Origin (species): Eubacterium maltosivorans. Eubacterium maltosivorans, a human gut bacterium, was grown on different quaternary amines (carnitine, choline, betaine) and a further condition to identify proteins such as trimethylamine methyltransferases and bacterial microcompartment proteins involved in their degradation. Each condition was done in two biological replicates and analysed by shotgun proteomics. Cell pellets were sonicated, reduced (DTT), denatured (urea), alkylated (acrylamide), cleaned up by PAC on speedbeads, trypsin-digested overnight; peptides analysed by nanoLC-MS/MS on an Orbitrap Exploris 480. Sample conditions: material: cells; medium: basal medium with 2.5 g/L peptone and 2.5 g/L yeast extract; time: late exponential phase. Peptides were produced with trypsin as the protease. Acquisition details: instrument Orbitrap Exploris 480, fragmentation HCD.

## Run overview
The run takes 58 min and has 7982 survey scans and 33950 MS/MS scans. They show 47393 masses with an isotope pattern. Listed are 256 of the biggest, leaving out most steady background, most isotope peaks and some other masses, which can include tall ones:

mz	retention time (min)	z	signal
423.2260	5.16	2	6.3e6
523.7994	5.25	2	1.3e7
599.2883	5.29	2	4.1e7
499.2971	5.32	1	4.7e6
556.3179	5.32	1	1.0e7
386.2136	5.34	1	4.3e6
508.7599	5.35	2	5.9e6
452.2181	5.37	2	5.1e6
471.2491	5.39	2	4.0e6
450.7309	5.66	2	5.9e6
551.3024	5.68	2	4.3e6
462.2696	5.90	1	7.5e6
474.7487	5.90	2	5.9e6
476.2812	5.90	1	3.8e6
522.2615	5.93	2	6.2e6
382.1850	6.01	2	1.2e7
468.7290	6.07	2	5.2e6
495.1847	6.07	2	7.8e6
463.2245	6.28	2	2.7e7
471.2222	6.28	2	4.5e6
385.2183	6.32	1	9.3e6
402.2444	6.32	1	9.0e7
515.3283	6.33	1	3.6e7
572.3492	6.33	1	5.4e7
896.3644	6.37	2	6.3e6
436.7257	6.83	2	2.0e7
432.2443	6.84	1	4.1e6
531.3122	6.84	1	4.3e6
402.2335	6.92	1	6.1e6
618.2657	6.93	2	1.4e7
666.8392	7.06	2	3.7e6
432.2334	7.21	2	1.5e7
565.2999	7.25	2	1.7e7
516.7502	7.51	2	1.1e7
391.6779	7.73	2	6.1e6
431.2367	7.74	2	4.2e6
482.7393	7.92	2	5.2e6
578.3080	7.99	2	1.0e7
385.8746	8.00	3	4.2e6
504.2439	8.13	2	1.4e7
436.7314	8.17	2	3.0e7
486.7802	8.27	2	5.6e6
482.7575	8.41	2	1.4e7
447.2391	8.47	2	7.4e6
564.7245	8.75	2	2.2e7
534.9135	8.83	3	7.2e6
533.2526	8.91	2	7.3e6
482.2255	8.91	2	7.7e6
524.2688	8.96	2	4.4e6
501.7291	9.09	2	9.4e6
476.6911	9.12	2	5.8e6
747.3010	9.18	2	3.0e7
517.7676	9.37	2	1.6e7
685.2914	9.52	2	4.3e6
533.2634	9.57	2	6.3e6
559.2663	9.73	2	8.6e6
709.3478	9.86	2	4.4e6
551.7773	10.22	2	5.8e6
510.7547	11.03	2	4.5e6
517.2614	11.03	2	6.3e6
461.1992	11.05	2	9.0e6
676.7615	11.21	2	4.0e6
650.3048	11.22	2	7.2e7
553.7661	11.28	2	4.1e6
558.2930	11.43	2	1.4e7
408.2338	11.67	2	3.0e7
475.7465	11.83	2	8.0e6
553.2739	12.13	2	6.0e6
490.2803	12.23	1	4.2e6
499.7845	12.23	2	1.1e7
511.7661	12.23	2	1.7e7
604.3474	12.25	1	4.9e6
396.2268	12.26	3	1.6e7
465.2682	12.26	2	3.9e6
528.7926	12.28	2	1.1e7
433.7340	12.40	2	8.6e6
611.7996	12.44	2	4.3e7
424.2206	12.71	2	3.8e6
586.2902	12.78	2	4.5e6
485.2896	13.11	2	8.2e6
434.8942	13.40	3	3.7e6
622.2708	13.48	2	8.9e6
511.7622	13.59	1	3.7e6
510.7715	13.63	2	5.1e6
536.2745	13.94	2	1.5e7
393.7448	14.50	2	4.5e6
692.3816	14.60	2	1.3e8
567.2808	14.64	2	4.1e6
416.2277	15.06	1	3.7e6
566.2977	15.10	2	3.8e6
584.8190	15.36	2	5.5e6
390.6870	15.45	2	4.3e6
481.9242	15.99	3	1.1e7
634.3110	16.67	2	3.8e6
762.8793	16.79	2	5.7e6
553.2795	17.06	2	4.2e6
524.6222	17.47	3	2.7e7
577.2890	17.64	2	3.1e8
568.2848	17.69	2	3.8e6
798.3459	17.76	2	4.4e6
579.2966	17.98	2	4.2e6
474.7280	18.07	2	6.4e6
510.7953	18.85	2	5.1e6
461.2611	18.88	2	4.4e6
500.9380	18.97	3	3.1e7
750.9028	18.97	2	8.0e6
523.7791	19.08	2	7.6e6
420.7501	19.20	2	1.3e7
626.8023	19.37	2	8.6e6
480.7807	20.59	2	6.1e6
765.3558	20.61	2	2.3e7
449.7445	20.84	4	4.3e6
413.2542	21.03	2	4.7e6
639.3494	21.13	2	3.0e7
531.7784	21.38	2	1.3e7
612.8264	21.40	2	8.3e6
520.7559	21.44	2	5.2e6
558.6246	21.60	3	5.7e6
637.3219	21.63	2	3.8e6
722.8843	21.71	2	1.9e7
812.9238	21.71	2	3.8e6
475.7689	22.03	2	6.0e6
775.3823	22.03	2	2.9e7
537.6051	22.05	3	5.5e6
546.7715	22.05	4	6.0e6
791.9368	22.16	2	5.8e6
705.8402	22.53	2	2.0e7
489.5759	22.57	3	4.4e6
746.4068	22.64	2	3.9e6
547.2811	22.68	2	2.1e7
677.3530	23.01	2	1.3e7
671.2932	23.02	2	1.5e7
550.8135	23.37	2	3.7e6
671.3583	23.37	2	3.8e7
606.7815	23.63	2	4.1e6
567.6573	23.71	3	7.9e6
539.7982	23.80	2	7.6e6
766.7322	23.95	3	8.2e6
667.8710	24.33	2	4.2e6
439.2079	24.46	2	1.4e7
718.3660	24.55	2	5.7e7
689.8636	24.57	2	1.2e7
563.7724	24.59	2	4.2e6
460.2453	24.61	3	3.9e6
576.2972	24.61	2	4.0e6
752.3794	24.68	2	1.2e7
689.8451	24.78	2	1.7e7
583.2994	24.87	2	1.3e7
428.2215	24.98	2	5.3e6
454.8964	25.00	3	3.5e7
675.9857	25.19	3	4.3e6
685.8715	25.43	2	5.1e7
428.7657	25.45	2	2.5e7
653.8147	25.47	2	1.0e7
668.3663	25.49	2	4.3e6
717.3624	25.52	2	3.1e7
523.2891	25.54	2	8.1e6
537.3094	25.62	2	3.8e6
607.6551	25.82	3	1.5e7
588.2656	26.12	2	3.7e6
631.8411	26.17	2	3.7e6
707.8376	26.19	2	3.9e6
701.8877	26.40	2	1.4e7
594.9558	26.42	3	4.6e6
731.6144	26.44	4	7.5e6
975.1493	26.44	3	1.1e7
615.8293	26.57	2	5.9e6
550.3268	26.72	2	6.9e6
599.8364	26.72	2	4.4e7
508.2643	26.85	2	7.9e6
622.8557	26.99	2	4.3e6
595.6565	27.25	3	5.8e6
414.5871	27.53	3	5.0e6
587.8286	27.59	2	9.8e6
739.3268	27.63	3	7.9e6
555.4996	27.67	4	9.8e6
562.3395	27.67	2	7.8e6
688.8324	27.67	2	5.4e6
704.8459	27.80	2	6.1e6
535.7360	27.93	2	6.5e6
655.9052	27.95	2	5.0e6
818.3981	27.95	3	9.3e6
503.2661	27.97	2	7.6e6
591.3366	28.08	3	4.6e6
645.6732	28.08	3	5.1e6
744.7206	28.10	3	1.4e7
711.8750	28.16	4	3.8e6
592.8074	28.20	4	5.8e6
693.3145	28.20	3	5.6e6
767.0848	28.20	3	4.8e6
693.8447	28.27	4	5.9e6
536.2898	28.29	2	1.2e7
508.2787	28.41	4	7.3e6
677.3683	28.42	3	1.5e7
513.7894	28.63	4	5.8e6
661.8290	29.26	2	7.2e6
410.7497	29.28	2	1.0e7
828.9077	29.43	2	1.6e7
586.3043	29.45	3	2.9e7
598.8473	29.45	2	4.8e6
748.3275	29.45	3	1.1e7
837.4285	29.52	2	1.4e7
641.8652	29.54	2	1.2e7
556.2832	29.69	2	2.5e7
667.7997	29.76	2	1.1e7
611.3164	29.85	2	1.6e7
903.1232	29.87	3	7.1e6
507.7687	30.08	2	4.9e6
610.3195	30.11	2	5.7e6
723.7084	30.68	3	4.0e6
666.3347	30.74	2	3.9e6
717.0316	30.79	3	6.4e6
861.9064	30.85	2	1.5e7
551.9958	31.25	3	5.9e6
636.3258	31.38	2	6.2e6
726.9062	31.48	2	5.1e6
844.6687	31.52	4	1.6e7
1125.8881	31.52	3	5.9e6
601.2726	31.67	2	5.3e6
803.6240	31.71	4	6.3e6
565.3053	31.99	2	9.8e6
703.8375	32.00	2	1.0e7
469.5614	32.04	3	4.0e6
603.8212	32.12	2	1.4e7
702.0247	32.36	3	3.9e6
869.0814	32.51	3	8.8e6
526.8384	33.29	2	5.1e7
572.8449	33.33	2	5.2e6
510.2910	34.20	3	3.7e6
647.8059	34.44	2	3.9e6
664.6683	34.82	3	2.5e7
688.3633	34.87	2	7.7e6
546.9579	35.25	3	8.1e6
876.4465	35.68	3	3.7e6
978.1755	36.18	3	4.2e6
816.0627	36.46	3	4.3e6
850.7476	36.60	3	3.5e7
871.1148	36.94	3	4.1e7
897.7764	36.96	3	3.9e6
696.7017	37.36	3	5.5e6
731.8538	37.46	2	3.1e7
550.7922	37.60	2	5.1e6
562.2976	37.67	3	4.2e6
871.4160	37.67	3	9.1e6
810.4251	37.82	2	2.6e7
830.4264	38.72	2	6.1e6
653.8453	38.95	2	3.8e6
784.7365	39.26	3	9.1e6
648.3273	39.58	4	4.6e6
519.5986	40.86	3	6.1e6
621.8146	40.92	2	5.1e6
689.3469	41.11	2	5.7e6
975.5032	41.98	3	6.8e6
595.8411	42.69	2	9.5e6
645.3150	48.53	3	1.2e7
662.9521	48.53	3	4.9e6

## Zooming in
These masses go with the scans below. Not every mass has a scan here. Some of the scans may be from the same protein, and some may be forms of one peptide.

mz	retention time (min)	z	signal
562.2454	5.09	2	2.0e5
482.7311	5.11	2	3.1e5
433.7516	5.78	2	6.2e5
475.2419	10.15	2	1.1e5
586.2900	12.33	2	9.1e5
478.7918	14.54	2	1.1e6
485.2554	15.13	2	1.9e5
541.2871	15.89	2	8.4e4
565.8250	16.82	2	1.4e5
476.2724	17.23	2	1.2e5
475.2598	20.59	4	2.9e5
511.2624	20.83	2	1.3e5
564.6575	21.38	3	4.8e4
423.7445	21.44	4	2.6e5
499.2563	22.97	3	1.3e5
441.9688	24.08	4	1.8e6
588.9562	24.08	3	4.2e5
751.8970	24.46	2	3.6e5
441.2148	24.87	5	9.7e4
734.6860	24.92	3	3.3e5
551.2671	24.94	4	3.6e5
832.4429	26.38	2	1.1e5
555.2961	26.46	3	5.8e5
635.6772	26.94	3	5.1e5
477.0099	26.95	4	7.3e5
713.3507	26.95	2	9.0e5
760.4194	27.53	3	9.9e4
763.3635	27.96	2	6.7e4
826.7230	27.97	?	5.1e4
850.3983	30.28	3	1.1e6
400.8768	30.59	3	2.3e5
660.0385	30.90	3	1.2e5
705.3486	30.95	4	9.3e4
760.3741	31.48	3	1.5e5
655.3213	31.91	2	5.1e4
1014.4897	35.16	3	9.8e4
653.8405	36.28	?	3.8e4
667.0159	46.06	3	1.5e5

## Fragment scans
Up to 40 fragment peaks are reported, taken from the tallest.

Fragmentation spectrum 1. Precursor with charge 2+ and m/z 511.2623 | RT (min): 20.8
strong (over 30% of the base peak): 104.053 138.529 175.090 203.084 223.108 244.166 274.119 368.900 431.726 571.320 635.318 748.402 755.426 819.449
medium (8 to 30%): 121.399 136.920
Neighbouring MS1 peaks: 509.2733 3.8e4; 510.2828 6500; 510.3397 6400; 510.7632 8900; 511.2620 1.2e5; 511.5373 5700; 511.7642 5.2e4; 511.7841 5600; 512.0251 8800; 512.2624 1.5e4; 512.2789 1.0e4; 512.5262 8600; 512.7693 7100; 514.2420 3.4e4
Assignments: [(635.318, "y5"), (748.402, "y6 +L"), (819.449, "y7 +A"), (203.084, "b2 +MA"), (274.119, "b3 +A"), (571.320, "y5-CH4SO"), (175.090, "a2"), (104.053, "immonium M")]
Possible identities:
#1 MAALELAM(ox)R	0.90
Source protein: 2-oxoacid:ferredoxin oxidoreductase subunit beta (CPZ25_016875, A0A4V1GMD7)

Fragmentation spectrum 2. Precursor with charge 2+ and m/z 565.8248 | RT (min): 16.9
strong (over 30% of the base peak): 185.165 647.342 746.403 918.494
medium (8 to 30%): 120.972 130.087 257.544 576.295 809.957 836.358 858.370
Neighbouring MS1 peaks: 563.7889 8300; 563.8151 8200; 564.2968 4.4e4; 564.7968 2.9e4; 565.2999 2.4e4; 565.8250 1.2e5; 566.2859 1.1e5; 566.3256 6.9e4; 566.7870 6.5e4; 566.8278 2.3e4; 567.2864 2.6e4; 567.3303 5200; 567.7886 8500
Assignments: [(576.295, "y5"), (647.342, "y6 +A"), (746.403, "y7 +V"), (918.494, "y9 +TA"), (130.087, "y1-NH3"), (185.165, "a2")]
Possible identities:
#1 LVTAVADNLSK	0.90
Source protein: Ferredoxin (CPZ25_004095, A0A4P9C7F1)

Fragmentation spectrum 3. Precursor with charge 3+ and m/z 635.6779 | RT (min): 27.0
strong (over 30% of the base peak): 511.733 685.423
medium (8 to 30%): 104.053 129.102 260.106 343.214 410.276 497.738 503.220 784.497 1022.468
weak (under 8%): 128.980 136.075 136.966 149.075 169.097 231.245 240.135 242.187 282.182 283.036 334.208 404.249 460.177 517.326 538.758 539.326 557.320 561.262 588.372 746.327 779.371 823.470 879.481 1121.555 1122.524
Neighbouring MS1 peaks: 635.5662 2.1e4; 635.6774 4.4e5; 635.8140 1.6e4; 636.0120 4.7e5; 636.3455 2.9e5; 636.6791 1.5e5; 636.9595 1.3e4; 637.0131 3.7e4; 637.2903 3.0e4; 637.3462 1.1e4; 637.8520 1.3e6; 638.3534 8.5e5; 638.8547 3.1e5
Assignments: [(404.249, "y3 +KEK"), (517.326, "y4 +L"), (588.372, "y5 +A"), (685.423, "y6 +P"), (343.214, "y6^2"), (784.497, "y7 +V"), (823.470, "y14^2"), (260.106, "b2 +MQ"), (503.220, "b4 +DK"), (779.371, "b6 +YL"), (1022.468, "b8 +NE"), (511.733, "b8^2"), (561.262, "b9^2 +V"), (129.102, "y1-H2O"), (334.208, "y6-H2O^2"), (169.097, "PA internal"), (242.187, "LK internal"), (282.182, "PAL internal"), (410.276, "PALK internal"), (104.053, "immonium M"), (136.075, "immonium Y")]
Possible identities:
#1 MQDKYLNEVVPALKEK	0.99
Source protein: Large ribosomal subunit protein uL5 (rplE, A0A4P9C8B4)

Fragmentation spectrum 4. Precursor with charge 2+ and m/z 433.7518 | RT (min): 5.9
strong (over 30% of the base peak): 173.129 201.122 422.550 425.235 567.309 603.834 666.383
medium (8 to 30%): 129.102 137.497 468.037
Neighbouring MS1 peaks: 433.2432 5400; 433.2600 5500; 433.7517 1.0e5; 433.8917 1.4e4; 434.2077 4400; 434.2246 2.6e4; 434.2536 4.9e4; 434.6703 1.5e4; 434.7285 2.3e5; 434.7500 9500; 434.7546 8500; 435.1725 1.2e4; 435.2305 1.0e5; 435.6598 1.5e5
Assignments: [(567.309, "y4"), (666.383, "y5 +V"), (201.122, "b2 +SL"), (129.102, "y1-H2O"), (173.129, "a2"), (425.235, "precursor-NH3^2")]
Possible identities:
#1 SLVYEKK	0.90
Source protein: Type I-B CRISPR-associated protein Cas8b/Csh1 (CPZ25_013985, A0A4P9CAB0)

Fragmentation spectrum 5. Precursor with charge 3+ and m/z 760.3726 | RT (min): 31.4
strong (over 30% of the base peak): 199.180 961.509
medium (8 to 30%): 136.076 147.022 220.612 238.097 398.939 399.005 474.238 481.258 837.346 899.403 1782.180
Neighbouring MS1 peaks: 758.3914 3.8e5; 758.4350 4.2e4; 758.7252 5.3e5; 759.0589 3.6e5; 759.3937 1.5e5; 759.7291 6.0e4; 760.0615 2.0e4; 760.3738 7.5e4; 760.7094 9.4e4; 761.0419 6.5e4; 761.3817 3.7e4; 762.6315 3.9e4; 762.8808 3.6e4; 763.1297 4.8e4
Assignments: [(961.509, "y8"), (481.258, "y8^2"), (199.180, "a2"), (136.076, "immonium Y")]
Possible identities:
#1 LIENNNGVDWYPEFVGEKR	0.60
Source protein: Isoleucine--tRNA ligase (ileS, A0A4P9CAJ8), if the peptide is right

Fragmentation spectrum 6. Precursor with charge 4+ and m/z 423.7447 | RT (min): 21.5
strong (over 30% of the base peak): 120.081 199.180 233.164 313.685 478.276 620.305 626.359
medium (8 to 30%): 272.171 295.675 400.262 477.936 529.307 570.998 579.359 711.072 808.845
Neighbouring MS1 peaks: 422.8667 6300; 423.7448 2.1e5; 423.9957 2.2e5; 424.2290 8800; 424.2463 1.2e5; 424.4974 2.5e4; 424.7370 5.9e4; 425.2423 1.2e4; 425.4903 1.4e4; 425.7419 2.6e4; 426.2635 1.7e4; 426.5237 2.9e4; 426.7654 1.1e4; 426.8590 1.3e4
Assignments: [(272.171, "y2 +PR"), (400.262, "y3 +K"), (529.307, "y4 +E"), (626.359, "y5 +P"), (313.685, "y5^2"), (477.936, "y13^3"), (233.164, "a2"), (120.081, "immonium F")]
Possible identities:
#1 FIDKLHAAVAPEKPR	0.90
Source protein: Glutathione biosynthesis bifunctional protein GshAB (gshAB, A0A4P9CAV5)

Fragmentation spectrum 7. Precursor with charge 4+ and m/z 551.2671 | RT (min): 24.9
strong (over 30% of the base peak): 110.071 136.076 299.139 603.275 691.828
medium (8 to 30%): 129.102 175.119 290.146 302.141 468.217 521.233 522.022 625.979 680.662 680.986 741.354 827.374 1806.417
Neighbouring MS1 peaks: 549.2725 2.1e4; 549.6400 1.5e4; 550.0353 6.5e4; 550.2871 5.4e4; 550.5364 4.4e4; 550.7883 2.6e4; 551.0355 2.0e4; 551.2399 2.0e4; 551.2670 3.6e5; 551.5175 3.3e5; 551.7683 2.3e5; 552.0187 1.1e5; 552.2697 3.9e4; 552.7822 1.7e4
Assignments: [(175.119, "y1 +R"), (290.146, "y2 +D"), (603.275, "y5 +PTD"), (302.141, "y5^2"), (521.233, "y9^2"), (691.828, "y12^2 +DIL"), (625.979, "y16^3"), (468.217, "b7^2"), (299.139, "a2"), (110.071, "immonium H"), (136.076, "immonium Y")]
Possible identities:
#1 YYKEHVDILDVSHPTDDR	0.99
Source protein: 2-oxoacid:ferredoxin oxidoreductase subunit beta (CPZ25_016875, A0A4V1GMD7)

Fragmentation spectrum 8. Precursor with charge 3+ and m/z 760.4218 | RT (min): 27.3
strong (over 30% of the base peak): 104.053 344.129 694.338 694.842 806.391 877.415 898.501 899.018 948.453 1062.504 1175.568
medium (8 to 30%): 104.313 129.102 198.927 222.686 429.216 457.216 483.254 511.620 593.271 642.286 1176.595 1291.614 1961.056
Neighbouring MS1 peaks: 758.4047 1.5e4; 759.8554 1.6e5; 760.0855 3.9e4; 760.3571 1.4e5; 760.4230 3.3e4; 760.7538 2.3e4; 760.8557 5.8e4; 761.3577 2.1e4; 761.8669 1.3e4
Assignments: none
Possible identities: unidentified
A peptide near this m/z would explain some peaks: MPDLNAANVESAMR [z=2] - b3 344.129, y5 593.271, y8 877.415, y9 948.453, y10 1062.504

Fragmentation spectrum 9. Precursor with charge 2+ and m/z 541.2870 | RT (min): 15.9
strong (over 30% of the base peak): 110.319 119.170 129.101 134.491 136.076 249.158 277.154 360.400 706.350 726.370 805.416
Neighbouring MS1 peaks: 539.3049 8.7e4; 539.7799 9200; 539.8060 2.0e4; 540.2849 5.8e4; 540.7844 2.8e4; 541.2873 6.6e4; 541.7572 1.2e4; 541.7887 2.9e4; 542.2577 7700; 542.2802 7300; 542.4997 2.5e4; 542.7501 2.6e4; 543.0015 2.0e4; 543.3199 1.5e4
Assignments: [(706.350, "y6"), (805.416, "y7 +V"), (277.154, "b2 +YI"), (129.101, "y1-H2O"), (249.158, "a2"), (136.076, "immonium Y")]
Possible identities:
#1 YIVPNAYNK	0.90
Source protein: Type I-B CRISPR-associated protein Cas8b/Csh1 (CPZ25_013985, A0A4P9CAB0)

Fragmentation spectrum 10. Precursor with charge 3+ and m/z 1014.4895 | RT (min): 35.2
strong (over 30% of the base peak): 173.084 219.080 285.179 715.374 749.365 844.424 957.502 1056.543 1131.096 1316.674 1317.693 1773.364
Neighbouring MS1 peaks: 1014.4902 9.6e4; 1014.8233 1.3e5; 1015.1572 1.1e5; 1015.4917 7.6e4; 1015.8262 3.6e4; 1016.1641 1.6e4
Assignments: [(715.374, "y7"), (844.424, "y8 +E"), (957.502, "y9 +I"), (1131.096, "y20^2"), (219.080, "a2")]
Possible identities:
#1 DMQYQDPVTNEKYLPYVIEPSLGADR	0.60
Source protein: Glycine--tRNA ligase (glyQS, A0A4P9CCK3), if the peptide is right

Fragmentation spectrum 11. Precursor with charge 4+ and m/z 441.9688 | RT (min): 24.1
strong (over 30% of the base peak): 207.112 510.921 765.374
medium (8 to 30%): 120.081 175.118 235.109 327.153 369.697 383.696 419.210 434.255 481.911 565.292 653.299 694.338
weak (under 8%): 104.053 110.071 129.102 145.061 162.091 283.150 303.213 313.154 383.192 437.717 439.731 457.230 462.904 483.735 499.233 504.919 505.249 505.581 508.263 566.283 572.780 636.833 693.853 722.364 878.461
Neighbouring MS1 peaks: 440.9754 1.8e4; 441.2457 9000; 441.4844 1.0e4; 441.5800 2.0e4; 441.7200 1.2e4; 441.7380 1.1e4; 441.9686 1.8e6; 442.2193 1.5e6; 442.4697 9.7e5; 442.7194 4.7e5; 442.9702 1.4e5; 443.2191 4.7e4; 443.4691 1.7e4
Assignments: [(175.118, "y1 +R"), (303.213, "y2 +K"), (434.255, "y3 +M"), (565.292, "y4 +M"), (283.150, "y4^2"), (694.338, "y5 +E"), (765.374, "y6 +A"), (383.192, "y6^2"), (878.461, "y7 +L"), (439.731, "y7^2"), (508.263, "y8^2 +H"), (572.780, "y9^2 +E"), (636.833, "y10^2 +K"), (693.853, "y11^2 +N"), (462.904, "y11^3"), (722.364, "y12^2 +G"), (481.911, "y12^3"), (510.921, "y13^3 +S"), (235.109, "b2 +SF"), (207.112, "a2"), (437.717, "precursor-NH3^4"), (145.061, "SG internal"), (104.053, "immonium M"), (110.071, "immonium H"), (120.081, "immonium F")]
Possible identities:
#1 SFSGNKEHLAEMMKR	0.99
Source protein: 2-oxoacid:ferredoxin oxidoreductase subunit beta (CPZ25_016875, A0A4V1GMD7)

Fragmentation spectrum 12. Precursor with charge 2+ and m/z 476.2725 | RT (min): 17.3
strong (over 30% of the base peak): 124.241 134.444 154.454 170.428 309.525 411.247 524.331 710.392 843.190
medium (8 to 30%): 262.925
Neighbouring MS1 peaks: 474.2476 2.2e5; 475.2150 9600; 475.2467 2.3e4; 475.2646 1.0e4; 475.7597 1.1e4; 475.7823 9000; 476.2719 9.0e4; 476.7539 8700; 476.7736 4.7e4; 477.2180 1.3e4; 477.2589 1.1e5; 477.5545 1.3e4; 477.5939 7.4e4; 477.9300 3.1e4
Assignments: [(411.247, "y3 +VHR"), (524.331, "y4 +I"), (710.392, "y6 +DA")]
Possible identities:
#1 GAIDAIVHR	0.90
Source protein: Acetyl-coenzyme A carboxylase carboxyl transferase subunit beta (accD, A0A4P9C3Z4)

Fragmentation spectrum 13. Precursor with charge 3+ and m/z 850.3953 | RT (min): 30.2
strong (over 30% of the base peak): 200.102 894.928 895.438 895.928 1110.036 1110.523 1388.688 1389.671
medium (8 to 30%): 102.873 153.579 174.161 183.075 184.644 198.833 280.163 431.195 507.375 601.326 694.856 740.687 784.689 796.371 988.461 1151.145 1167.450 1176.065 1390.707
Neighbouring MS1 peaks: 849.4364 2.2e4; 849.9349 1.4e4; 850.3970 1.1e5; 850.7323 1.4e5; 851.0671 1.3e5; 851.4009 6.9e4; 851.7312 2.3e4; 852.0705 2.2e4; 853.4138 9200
Assignments: [(601.326, "y5"), (1388.688, "y12"), (694.856, "y12^2"), (894.928, "y16^2"), (1110.036, "y20^2"), (200.102, "b2 +AQ"), (183.075, "b2-NH3"), (431.195, "PFGE internal")]
Possible identities:
#1 AQMPFGEPTAMPGDKDFQPLSER	0.60
Source protein: Nitroreductase (CPZ25_017630, A0A4P9CBU8), if the peptide is right

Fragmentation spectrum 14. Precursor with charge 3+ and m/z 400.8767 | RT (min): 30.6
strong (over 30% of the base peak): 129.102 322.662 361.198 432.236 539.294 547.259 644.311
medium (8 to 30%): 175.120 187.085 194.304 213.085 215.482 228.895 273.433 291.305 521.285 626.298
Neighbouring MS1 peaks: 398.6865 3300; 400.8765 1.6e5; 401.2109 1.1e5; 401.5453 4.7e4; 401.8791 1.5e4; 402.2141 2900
Assignments: [(175.120, "y1 +R"), (361.198, "y2 +W"), (432.236, "y3 +A"), (547.259, "y4 +D"), (644.311, "y5 +P"), (322.662, "y5^2"), (626.298, "y5-H2O"), (539.294, "b4-H2O"), (213.085, "PD internal")]
Possible identities:
#1 EWKLPDAWR	0.99
Source protein: Nitroreductase (CPZ25_017630, A0A4P9CBU8)

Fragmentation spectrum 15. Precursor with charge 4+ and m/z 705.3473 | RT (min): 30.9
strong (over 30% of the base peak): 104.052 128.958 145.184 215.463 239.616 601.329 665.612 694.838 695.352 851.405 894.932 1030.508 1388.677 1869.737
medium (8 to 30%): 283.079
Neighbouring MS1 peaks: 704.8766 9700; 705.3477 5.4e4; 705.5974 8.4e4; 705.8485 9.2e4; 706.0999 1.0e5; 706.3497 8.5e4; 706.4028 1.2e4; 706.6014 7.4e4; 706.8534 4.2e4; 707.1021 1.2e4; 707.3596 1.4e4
Assignments: [(601.329, "y5"), (1388.677, "y12"), (694.838, "y12^2"), (894.932, "y16^2"), (1030.508, "b9"), (104.052, "immonium M")]
Possible identities:
#1 LRAQMPFGEPTAMPGDKDFQPLSER	0.60
Source protein: Nitroreductase (CPZ25_017630, A0A4P9CBU8), if the peptide is right

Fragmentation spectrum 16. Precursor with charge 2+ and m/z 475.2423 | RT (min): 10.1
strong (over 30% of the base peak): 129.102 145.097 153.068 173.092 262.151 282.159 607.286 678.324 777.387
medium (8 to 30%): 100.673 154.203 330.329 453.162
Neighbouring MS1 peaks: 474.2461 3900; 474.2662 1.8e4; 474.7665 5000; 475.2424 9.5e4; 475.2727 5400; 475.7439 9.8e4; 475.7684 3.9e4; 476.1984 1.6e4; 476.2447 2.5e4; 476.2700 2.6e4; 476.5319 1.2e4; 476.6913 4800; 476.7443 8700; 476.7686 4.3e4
Assignments: [(262.151, "y2 +SR"), (607.286, "y5 +VMD"), (678.324, "y6 +A"), (777.387, "y7 +V"), (173.092, "b2 +TA"), (145.097, "a2")]
Possible identities:
#1 TAVAVMDSR	0.99
Source protein: Acetyl-coenzyme A carboxylase carboxyl transferase subunit beta (accD, A0A4P9C3Z4)

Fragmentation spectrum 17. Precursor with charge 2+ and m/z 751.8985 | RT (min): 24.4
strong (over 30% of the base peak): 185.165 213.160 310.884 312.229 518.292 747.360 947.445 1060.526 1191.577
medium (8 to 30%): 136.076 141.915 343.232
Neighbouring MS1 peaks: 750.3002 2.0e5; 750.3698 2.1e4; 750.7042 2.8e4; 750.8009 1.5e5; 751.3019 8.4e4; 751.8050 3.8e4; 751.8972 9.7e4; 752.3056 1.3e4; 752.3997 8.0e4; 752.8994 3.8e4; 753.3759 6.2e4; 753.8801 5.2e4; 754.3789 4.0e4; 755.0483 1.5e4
Assignments: [(518.292, "y5"), (747.360, "y7 +ND"), (947.445, "y9 +AE"), (1060.526, "y10 +L"), (1191.577, "y11 +M"), (213.160, "b2 +VL"), (312.229, "b3 +V"), (185.165, "a2")]
Possible identities:
#1 VLVMLAENDGVSQK	0.90
Source protein: MarR family transcriptional regulator (CPZ25_019550, A0A4P9CCP0)

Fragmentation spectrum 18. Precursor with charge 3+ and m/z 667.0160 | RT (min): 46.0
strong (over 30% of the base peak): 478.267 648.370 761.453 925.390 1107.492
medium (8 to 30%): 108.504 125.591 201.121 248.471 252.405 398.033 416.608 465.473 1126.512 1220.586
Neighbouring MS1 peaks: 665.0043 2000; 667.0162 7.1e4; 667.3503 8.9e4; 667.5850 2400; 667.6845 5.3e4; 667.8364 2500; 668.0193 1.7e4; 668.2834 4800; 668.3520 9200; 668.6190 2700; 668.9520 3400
Assignments: [(478.267, "y4"), (648.370, "y6 +GL"), (761.453, "y7 +L"), (925.390, "b8"), (201.121, "y2-NH3"), (1107.492, "b10-H2O"), (1220.586, "b11-H2O")]
Possible identities:
#1 TDEEAHELLSLLGLPYAK	0.60
Source protein: Large ribosomal subunit protein uL5 (rplE, A0A4P9C8B4), if the peptide is right

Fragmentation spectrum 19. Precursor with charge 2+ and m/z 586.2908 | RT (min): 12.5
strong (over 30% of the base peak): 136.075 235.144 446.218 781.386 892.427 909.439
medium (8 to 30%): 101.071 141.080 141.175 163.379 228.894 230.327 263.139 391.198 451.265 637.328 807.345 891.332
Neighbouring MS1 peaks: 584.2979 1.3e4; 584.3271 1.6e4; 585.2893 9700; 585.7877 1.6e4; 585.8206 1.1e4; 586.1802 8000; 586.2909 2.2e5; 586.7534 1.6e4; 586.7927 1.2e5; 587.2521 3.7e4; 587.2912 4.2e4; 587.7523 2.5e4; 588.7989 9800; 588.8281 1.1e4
Assignments: [(451.265, "y3 +LYR"), (637.328, "y5 +GE"), (781.386, "y7 +GS"), (909.439, "y8 +Q"), (263.139, "b2 +YV"), (391.198, "b3 +Q"), (446.218, "y8-H2O^2"), (235.144, "a2"), (101.071, "immonium Q"), (136.075, "immonium Y")]
Possible identities:
#1 YVQGSGELYR	0.90
Source protein: Glycerol dehydrogenase (gldA, A0A4P9CCR6)

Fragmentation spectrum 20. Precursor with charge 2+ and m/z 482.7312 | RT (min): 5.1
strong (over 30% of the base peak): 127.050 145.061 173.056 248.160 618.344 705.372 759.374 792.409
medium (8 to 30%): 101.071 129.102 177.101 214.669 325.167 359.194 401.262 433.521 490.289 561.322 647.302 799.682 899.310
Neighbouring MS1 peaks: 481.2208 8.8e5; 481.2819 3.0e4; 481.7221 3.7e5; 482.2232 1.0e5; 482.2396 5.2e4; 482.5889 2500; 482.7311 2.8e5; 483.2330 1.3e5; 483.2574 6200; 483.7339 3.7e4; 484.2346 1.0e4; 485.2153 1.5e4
Assignments: [(248.160, "y2 +TK"), (490.289, "y4 +LE"), (561.322, "y5 +A"), (618.344, "y6 +G"), (705.372, "y7 +S"), (792.409, "y8 +S"), (173.056, "b2 +GD"), (129.102, "y1-H2O"), (359.194, "y3-H2O"), (145.061, "a2")]
Possible identities:
#1 GDSSGALETK	0.99
Source protein: Beta-ketoacyl-[acyl-carrier-protein] synthase III (fabH, A0A4P9C609)

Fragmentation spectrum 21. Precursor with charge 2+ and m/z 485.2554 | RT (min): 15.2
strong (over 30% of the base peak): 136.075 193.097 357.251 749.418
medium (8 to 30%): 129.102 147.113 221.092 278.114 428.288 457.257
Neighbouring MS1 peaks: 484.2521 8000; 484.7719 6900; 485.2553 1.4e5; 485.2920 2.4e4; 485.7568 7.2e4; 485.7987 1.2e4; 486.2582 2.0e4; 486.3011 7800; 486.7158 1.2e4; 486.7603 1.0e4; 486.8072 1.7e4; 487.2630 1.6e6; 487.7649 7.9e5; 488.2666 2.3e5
Assignments: [(147.113, "y1 +K"), (357.251, "y3 +PL"), (428.288, "y4 +A"), (749.418, "y7 +GYT"), (221.092, "b2 +GY"), (278.114, "b3 +G"), (129.102, "y1-H2O"), (193.097, "a2"), (136.075, "immonium Y")]
Possible identities:
#1 GYGYTAPLK	0.99
Source protein: Glutathione biosynthesis bifunctional protein GshAB (gshAB, A0A4P9CAV5)

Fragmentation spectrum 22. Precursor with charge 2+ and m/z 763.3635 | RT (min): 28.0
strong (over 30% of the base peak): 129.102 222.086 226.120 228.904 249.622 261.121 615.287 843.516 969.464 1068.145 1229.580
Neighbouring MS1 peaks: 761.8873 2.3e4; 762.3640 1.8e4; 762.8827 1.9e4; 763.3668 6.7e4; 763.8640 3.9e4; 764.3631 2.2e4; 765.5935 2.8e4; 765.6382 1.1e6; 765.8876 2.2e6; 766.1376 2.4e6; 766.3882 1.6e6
Assignments: [(969.464, "y7"), (1229.580, "y9 +PY"), (615.287, "y9^2"), (226.120, "b3 +GAP"), (261.121, "PY internal")]
Possible identities:
#1 GAPAPYWGYYQPR	0.90
Source protein: Ferredoxin (CPZ25_004095, A0A4P9C7F1)

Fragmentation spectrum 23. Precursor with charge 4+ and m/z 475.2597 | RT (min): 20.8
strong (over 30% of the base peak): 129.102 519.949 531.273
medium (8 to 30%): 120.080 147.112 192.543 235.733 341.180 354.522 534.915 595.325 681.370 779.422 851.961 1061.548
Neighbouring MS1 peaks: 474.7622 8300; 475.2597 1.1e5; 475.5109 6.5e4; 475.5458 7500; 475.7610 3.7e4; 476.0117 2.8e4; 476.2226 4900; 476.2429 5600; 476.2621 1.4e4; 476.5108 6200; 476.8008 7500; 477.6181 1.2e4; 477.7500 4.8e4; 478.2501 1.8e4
Assignments: none
Possible identities: none found

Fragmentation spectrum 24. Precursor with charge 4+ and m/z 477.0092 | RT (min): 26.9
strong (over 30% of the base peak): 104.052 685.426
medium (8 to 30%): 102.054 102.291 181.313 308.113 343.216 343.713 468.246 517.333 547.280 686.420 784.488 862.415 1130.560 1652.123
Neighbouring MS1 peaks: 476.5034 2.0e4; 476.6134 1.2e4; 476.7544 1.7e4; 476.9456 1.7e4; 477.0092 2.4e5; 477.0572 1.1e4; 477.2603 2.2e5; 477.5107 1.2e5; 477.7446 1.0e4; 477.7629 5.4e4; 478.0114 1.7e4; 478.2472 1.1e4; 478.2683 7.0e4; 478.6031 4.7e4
Same neutral mass as scan 3, in a different charge state and at about the same time. Shared peaks include that scan's y4, y6, y6^2 and y7.
Assignments: [(517.333, "y4"), (685.426, "y6 +PA"), (343.216, "y6^2"), (784.488, "y7 +V"), (102.054, "immonium E"), (104.052, "immonium M")]
Possible identities:
#1 MQDKYLNEVVPALKEK	0.60
Source protein: Large ribosomal subunit protein uL5 (rplE, A0A4P9C8B4), if the peptide is right

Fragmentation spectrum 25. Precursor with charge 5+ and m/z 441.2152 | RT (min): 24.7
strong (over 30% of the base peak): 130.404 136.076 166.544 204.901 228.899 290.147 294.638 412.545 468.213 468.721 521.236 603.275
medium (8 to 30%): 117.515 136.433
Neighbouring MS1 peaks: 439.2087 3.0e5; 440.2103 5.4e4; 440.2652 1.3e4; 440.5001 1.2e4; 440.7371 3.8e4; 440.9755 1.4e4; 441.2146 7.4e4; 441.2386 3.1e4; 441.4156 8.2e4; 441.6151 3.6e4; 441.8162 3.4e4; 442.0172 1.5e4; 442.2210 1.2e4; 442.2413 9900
Same neutral mass as scan 7, at another charge and at about the same time. Shared peaks include scan 7's b7^2, y2, y5 and y9^2.
Assignments: [(290.147, "y2 +DR"), (603.275, "y5 +PTD"), (521.236, "y9^2"), (468.213, "b7^2"), (136.076, "immonium Y")]
Possible identities:
#1 YYKEHVDILDVSHPTDDR	0.60
Source protein: 2-oxoacid:ferredoxin oxidoreductase subunit beta (CPZ25_016875, A0A4V1GMD7), if the peptide is right

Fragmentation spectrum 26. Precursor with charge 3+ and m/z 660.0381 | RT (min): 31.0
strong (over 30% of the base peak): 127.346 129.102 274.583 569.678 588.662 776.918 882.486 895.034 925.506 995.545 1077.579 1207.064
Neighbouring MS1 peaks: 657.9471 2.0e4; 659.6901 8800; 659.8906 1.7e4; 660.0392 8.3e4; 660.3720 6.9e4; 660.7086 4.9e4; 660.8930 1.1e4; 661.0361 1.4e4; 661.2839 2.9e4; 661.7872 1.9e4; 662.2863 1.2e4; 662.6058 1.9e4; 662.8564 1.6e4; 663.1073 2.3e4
Assignments: [(995.545, "y9"), (776.918, "y14^2"), (925.506, "y17^2 +SPI"), (129.102, "y1-H2O")]
Possible identities:
#1 KSPISDNKIEEVIGHAIK	0.60
Source protein: Nitroreductase (CPZ25_017630, A0A4P9CBU8), if the peptide is right

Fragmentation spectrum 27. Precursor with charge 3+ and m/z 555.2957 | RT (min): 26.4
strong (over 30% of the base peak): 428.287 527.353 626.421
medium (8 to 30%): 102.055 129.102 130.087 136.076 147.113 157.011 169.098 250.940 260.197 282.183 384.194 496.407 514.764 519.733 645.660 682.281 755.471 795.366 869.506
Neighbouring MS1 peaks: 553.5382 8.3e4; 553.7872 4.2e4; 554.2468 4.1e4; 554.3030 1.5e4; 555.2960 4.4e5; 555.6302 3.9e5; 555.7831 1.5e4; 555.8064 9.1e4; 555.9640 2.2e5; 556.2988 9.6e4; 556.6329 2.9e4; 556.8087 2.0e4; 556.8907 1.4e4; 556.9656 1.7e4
Assignments: [(147.113, "y1 +K"), (260.197, "y2 +L"), (428.287, "y4 +PA"), (527.353, "y5 +V"), (626.421, "y6 +V"), (755.471, "y7 +E"), (869.506, "y8 +N"), (682.281, "b5"), (795.366, "b6 +L"), (519.733, "b8^2 +NE"), (129.102, "y1-H2O"), (130.087, "y1-NH3"), (169.098, "PA internal"), (282.183, "PAL internal"), (102.055, "immonium E"), (136.076, "immonium Y")]
Possible identities:
#1 M(ox)QDKYLNEVVPALK	0.99
Source protein: Large ribosomal subunit protein uL5 (rplE, A0A4P9C8B4)

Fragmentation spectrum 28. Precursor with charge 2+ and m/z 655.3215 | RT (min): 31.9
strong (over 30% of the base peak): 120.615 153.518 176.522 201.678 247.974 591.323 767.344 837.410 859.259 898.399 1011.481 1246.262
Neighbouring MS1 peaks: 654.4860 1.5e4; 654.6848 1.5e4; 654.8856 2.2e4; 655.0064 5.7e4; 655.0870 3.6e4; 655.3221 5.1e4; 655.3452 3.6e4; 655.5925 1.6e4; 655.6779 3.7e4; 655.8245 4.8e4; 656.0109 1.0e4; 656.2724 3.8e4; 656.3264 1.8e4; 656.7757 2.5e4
Assignments: [(767.344, "y6"), (898.399, "y7 +M"), (1011.481, "y8 +L")]
Possible identities:
#1 NALLMGMEFQR	0.90
Source protein: Peptidase T (pepT, A0A4P9CC29)

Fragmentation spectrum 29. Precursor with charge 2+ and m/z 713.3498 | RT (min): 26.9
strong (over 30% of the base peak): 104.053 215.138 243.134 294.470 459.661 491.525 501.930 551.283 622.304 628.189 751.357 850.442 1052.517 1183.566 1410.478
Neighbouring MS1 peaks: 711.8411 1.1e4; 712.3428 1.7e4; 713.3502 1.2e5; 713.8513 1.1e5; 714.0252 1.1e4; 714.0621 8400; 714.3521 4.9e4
Assignments: [(551.283, "y4"), (751.357, "y6 +EA"), (850.442, "y7 +V"), (1052.517, "y9 +TT"), (1183.566, "y10 +M"), (243.134, "b2 +EL"), (215.138, "a2"), (104.053, "immonium M")]
Possible identities:
#1 ELMTTVEAFQEK	0.90
Source protein: FAD-binding protein (CPZ25_013410, A0A4P9CC13)

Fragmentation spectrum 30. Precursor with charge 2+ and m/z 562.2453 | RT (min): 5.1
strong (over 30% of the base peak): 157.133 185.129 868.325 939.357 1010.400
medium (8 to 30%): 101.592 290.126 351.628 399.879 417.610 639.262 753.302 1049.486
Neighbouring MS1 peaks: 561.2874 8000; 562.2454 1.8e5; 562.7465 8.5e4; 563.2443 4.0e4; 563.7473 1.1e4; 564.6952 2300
Assignments: [(639.262, "y5"), (753.302, "y6 +N"), (868.325, "y7 +D"), (939.357, "y8 +A"), (1010.400, "y9 +A"), (185.129, "b2 +LA"), (157.133, "a2")]
Possible identities:
#1 LAADNNC(pam)CTK	0.70
Source protein: Glycerol dehydrogenase (gldA, A0A4P9CCR6), if the peptide is right

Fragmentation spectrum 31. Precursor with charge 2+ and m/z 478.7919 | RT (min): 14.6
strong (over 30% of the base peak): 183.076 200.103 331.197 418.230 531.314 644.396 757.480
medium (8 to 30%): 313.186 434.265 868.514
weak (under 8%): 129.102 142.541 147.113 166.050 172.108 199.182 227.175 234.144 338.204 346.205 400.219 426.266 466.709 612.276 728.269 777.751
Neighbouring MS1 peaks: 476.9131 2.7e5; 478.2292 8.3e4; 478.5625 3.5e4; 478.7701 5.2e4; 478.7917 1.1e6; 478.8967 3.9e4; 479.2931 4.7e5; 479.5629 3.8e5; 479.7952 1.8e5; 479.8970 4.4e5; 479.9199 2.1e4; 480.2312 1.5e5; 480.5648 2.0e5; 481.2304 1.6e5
Assignments: [(147.113, "y1 +K"), (234.144, "y2 +S"), (331.197, "y3 +P"), (418.230, "y4 +S"), (531.314, "y5 +I"), (644.396, "y6 +L"), (757.480, "y7 +I"), (200.103, "b2 +AQ"), (313.186, "b3 +I"), (426.266, "b4 +L"), (129.102, "y1-H2O"), (400.219, "y4-H2O"), (868.514, "y8-NH3"), (434.265, "y8-H2O^2"), (183.076, "b2-NH3"), (172.108, "a2"), (199.182, "IL-CO internal"), (227.175, "IL internal")]
Possible identities:
#1 AQILISPSK	0.99
Source protein: Glycerol dehydrogenase (gldA, A0A4P9CCR6)

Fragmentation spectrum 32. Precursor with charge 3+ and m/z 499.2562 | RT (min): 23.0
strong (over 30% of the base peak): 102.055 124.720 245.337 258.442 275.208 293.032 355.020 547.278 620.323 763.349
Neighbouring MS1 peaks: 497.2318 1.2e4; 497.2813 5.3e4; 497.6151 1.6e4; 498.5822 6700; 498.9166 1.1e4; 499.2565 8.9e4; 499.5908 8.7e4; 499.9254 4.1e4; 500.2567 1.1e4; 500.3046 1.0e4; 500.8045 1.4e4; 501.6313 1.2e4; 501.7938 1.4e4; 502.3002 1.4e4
Assignments: [(275.208, "y2 +KK"), (620.323, "y5 +TED"), (547.278, "b4"), (763.349, "b6 +SE"), (102.055, "immonium E")]
Possible identities:
#1 RFWGSELTEDKK	0.90
Source protein: Isoleucine--tRNA ligase (ileS, A0A4P9CAJ8)

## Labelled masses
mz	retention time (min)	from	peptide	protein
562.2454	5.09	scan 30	LAADNNC(pam)CTK (uncertain)	gldA, if the peptide is right
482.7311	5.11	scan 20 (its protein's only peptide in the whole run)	GDSSGALETK	fabH (rests on one peptide)
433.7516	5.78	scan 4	SLVYEKK	Type I-B CRISPR-associated protein Cas8b/Csh1 (A0A4P9CAB0)
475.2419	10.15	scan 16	TAVAVMDSR	accD
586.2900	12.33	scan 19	YVQGSGELYR	gldA
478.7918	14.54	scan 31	AQILISPSK	gldA
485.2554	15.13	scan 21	GYGYTAPLK	gshAB
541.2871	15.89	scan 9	YIVPNAYNK	Type I-B CRISPR-associated protein Cas8b/Csh1 (A0A4P9CAB0)
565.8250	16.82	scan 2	LVTAVADNLSK	Ferredoxin (A0A4P9C7F1)
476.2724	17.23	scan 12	GAIDAIVHR	accD
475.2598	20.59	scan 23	unassigned	-
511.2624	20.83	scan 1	MAALELAM(ox)R	2-oxoacid:ferredoxin oxidoreductase subunit beta (A0A4V1GMD7)
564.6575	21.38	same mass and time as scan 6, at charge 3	FIDKLHAAVAPEKPR	gshAB
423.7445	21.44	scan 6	FIDKLHAAVAPEKPR	gshAB
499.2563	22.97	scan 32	RFWGSELTEDKK	ileS
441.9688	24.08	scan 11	SFSGNKEHLAEMMKR	2-oxoacid:ferredoxin oxidoreductase subunit beta (A0A4V1GMD7)
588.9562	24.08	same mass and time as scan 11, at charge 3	SFSGNKEHLAEMMKR	2-oxoacid:ferredoxin oxidoreductase subunit beta (A0A4V1GMD7)
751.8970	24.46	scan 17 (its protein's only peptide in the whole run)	VLVMLAENDGVSQK	MarR family transcriptional regulator (A0A4P9CCP0) (rests on one peptide)
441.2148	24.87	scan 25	YYKEHVDILDVSHPTDDR (uncertain)	2-oxoacid:ferredoxin oxidoreductase subunit beta (A0A4V1GMD7), if the peptide is right
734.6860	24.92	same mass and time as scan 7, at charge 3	YYKEHVDILDVSHPTDDR	2-oxoacid:ferredoxin oxidoreductase subunit beta (A0A4V1GMD7)
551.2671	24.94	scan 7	YYKEHVDILDVSHPTDDR	2-oxoacid:ferredoxin oxidoreductase subunit beta (A0A4V1GMD7)
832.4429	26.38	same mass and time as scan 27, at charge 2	M(ox)QDKYLNEVVPALK	rplE
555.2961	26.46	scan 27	M(ox)QDKYLNEVVPALK	rplE
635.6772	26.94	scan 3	MQDKYLNEVVPALKEK	rplE
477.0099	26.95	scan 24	MQDKYLNEVVPALKEK (uncertain)	rplE, if the peptide is right
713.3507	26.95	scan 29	ELMTTVEAFQEK	FAD-binding protein (A0A4P9CC13)
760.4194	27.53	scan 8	unassigned	-
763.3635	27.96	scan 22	GAPAPYWGYYQPR	Ferredoxin (A0A4P9C7F1)
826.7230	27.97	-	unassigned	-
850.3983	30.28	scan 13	AQMPFGEPTAMPGDKDFQPLSER (uncertain)	Nitroreductase (A0A4P9CBU8), if the peptide is right
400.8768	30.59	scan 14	EWKLPDAWR	Nitroreductase (A0A4P9CBU8)
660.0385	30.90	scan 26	KSPISDNKIEEVIGHAIK (uncertain)	Nitroreductase (A0A4P9CBU8), if the peptide is right
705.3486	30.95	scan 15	LRAQMPFGEPTAMPGDKDFQPLSER (uncertain)	Nitroreductase (A0A4P9CBU8), if the peptide is right
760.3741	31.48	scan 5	LIENNNGVDWYPEFVGEKR (uncertain)	ileS, if the peptide is right
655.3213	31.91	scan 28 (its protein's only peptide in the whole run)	NALLMGMEFQR	pepT (rests on one peptide)
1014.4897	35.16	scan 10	DMQYQDPVTNEKYLPYVIEPSLGADR (uncertain)	glyQS, if the peptide is right
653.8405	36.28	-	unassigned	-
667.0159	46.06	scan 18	TDEEAHELLSLLGLPYAK (uncertain)	rplE, if the peptide is right

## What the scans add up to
- Scans 1, 7 and 11: 3 peptides of 2-oxoacid:ferredoxin oxidoreductase subunit beta (CPZ25_016875, A0A4V1GMD7). These scans cover residues 165-179 and 206-232 of its 281 residues. Scan 25 may belong here too.
- Scans 2 and 22: 2 peptides of Ferredoxin (CPZ25_004095, A0A4P9C7F1). These scans cover residues 20-30 and 173-185 of its 275 residues.
- Scans 3 and 27: 2 peptides of Large ribosomal subunit protein uL5 (rplE, A0A4P9C8B4). These scans cover residues 4-19 of its 179 residues. Scans 18 and 24 may belong here too.
- Scans 4 and 9: 2 peptides of Type I-B CRISPR-associated protein Cas8b/Csh1 (CPZ25_013985, A0A4P9CAB0). These scans cover residues 194-202 and 563-569 of its 579 residues.
- Scans 6 and 21: 2 peptides of Glutathione biosynthesis bifunctional protein GshAB (gshAB, A0A4P9CAV5). These scans cover residues 155-169 and 639-647 of its 771 residues.
- Scans 12 and 16: 2 peptides of Acetyl-coenzyme A carboxylase carboxyl transferase subunit beta (accD, A0A4P9C3Z4). These scans cover residues 128-136 and 263-271 of its 289 residues.
- Scans 19 and 31: 2 peptides of Glycerol dehydrogenase (gldA, A0A4P9CCR6). These scans cover residues 2-20 of its 364 residues. Scan 30 may belong here too.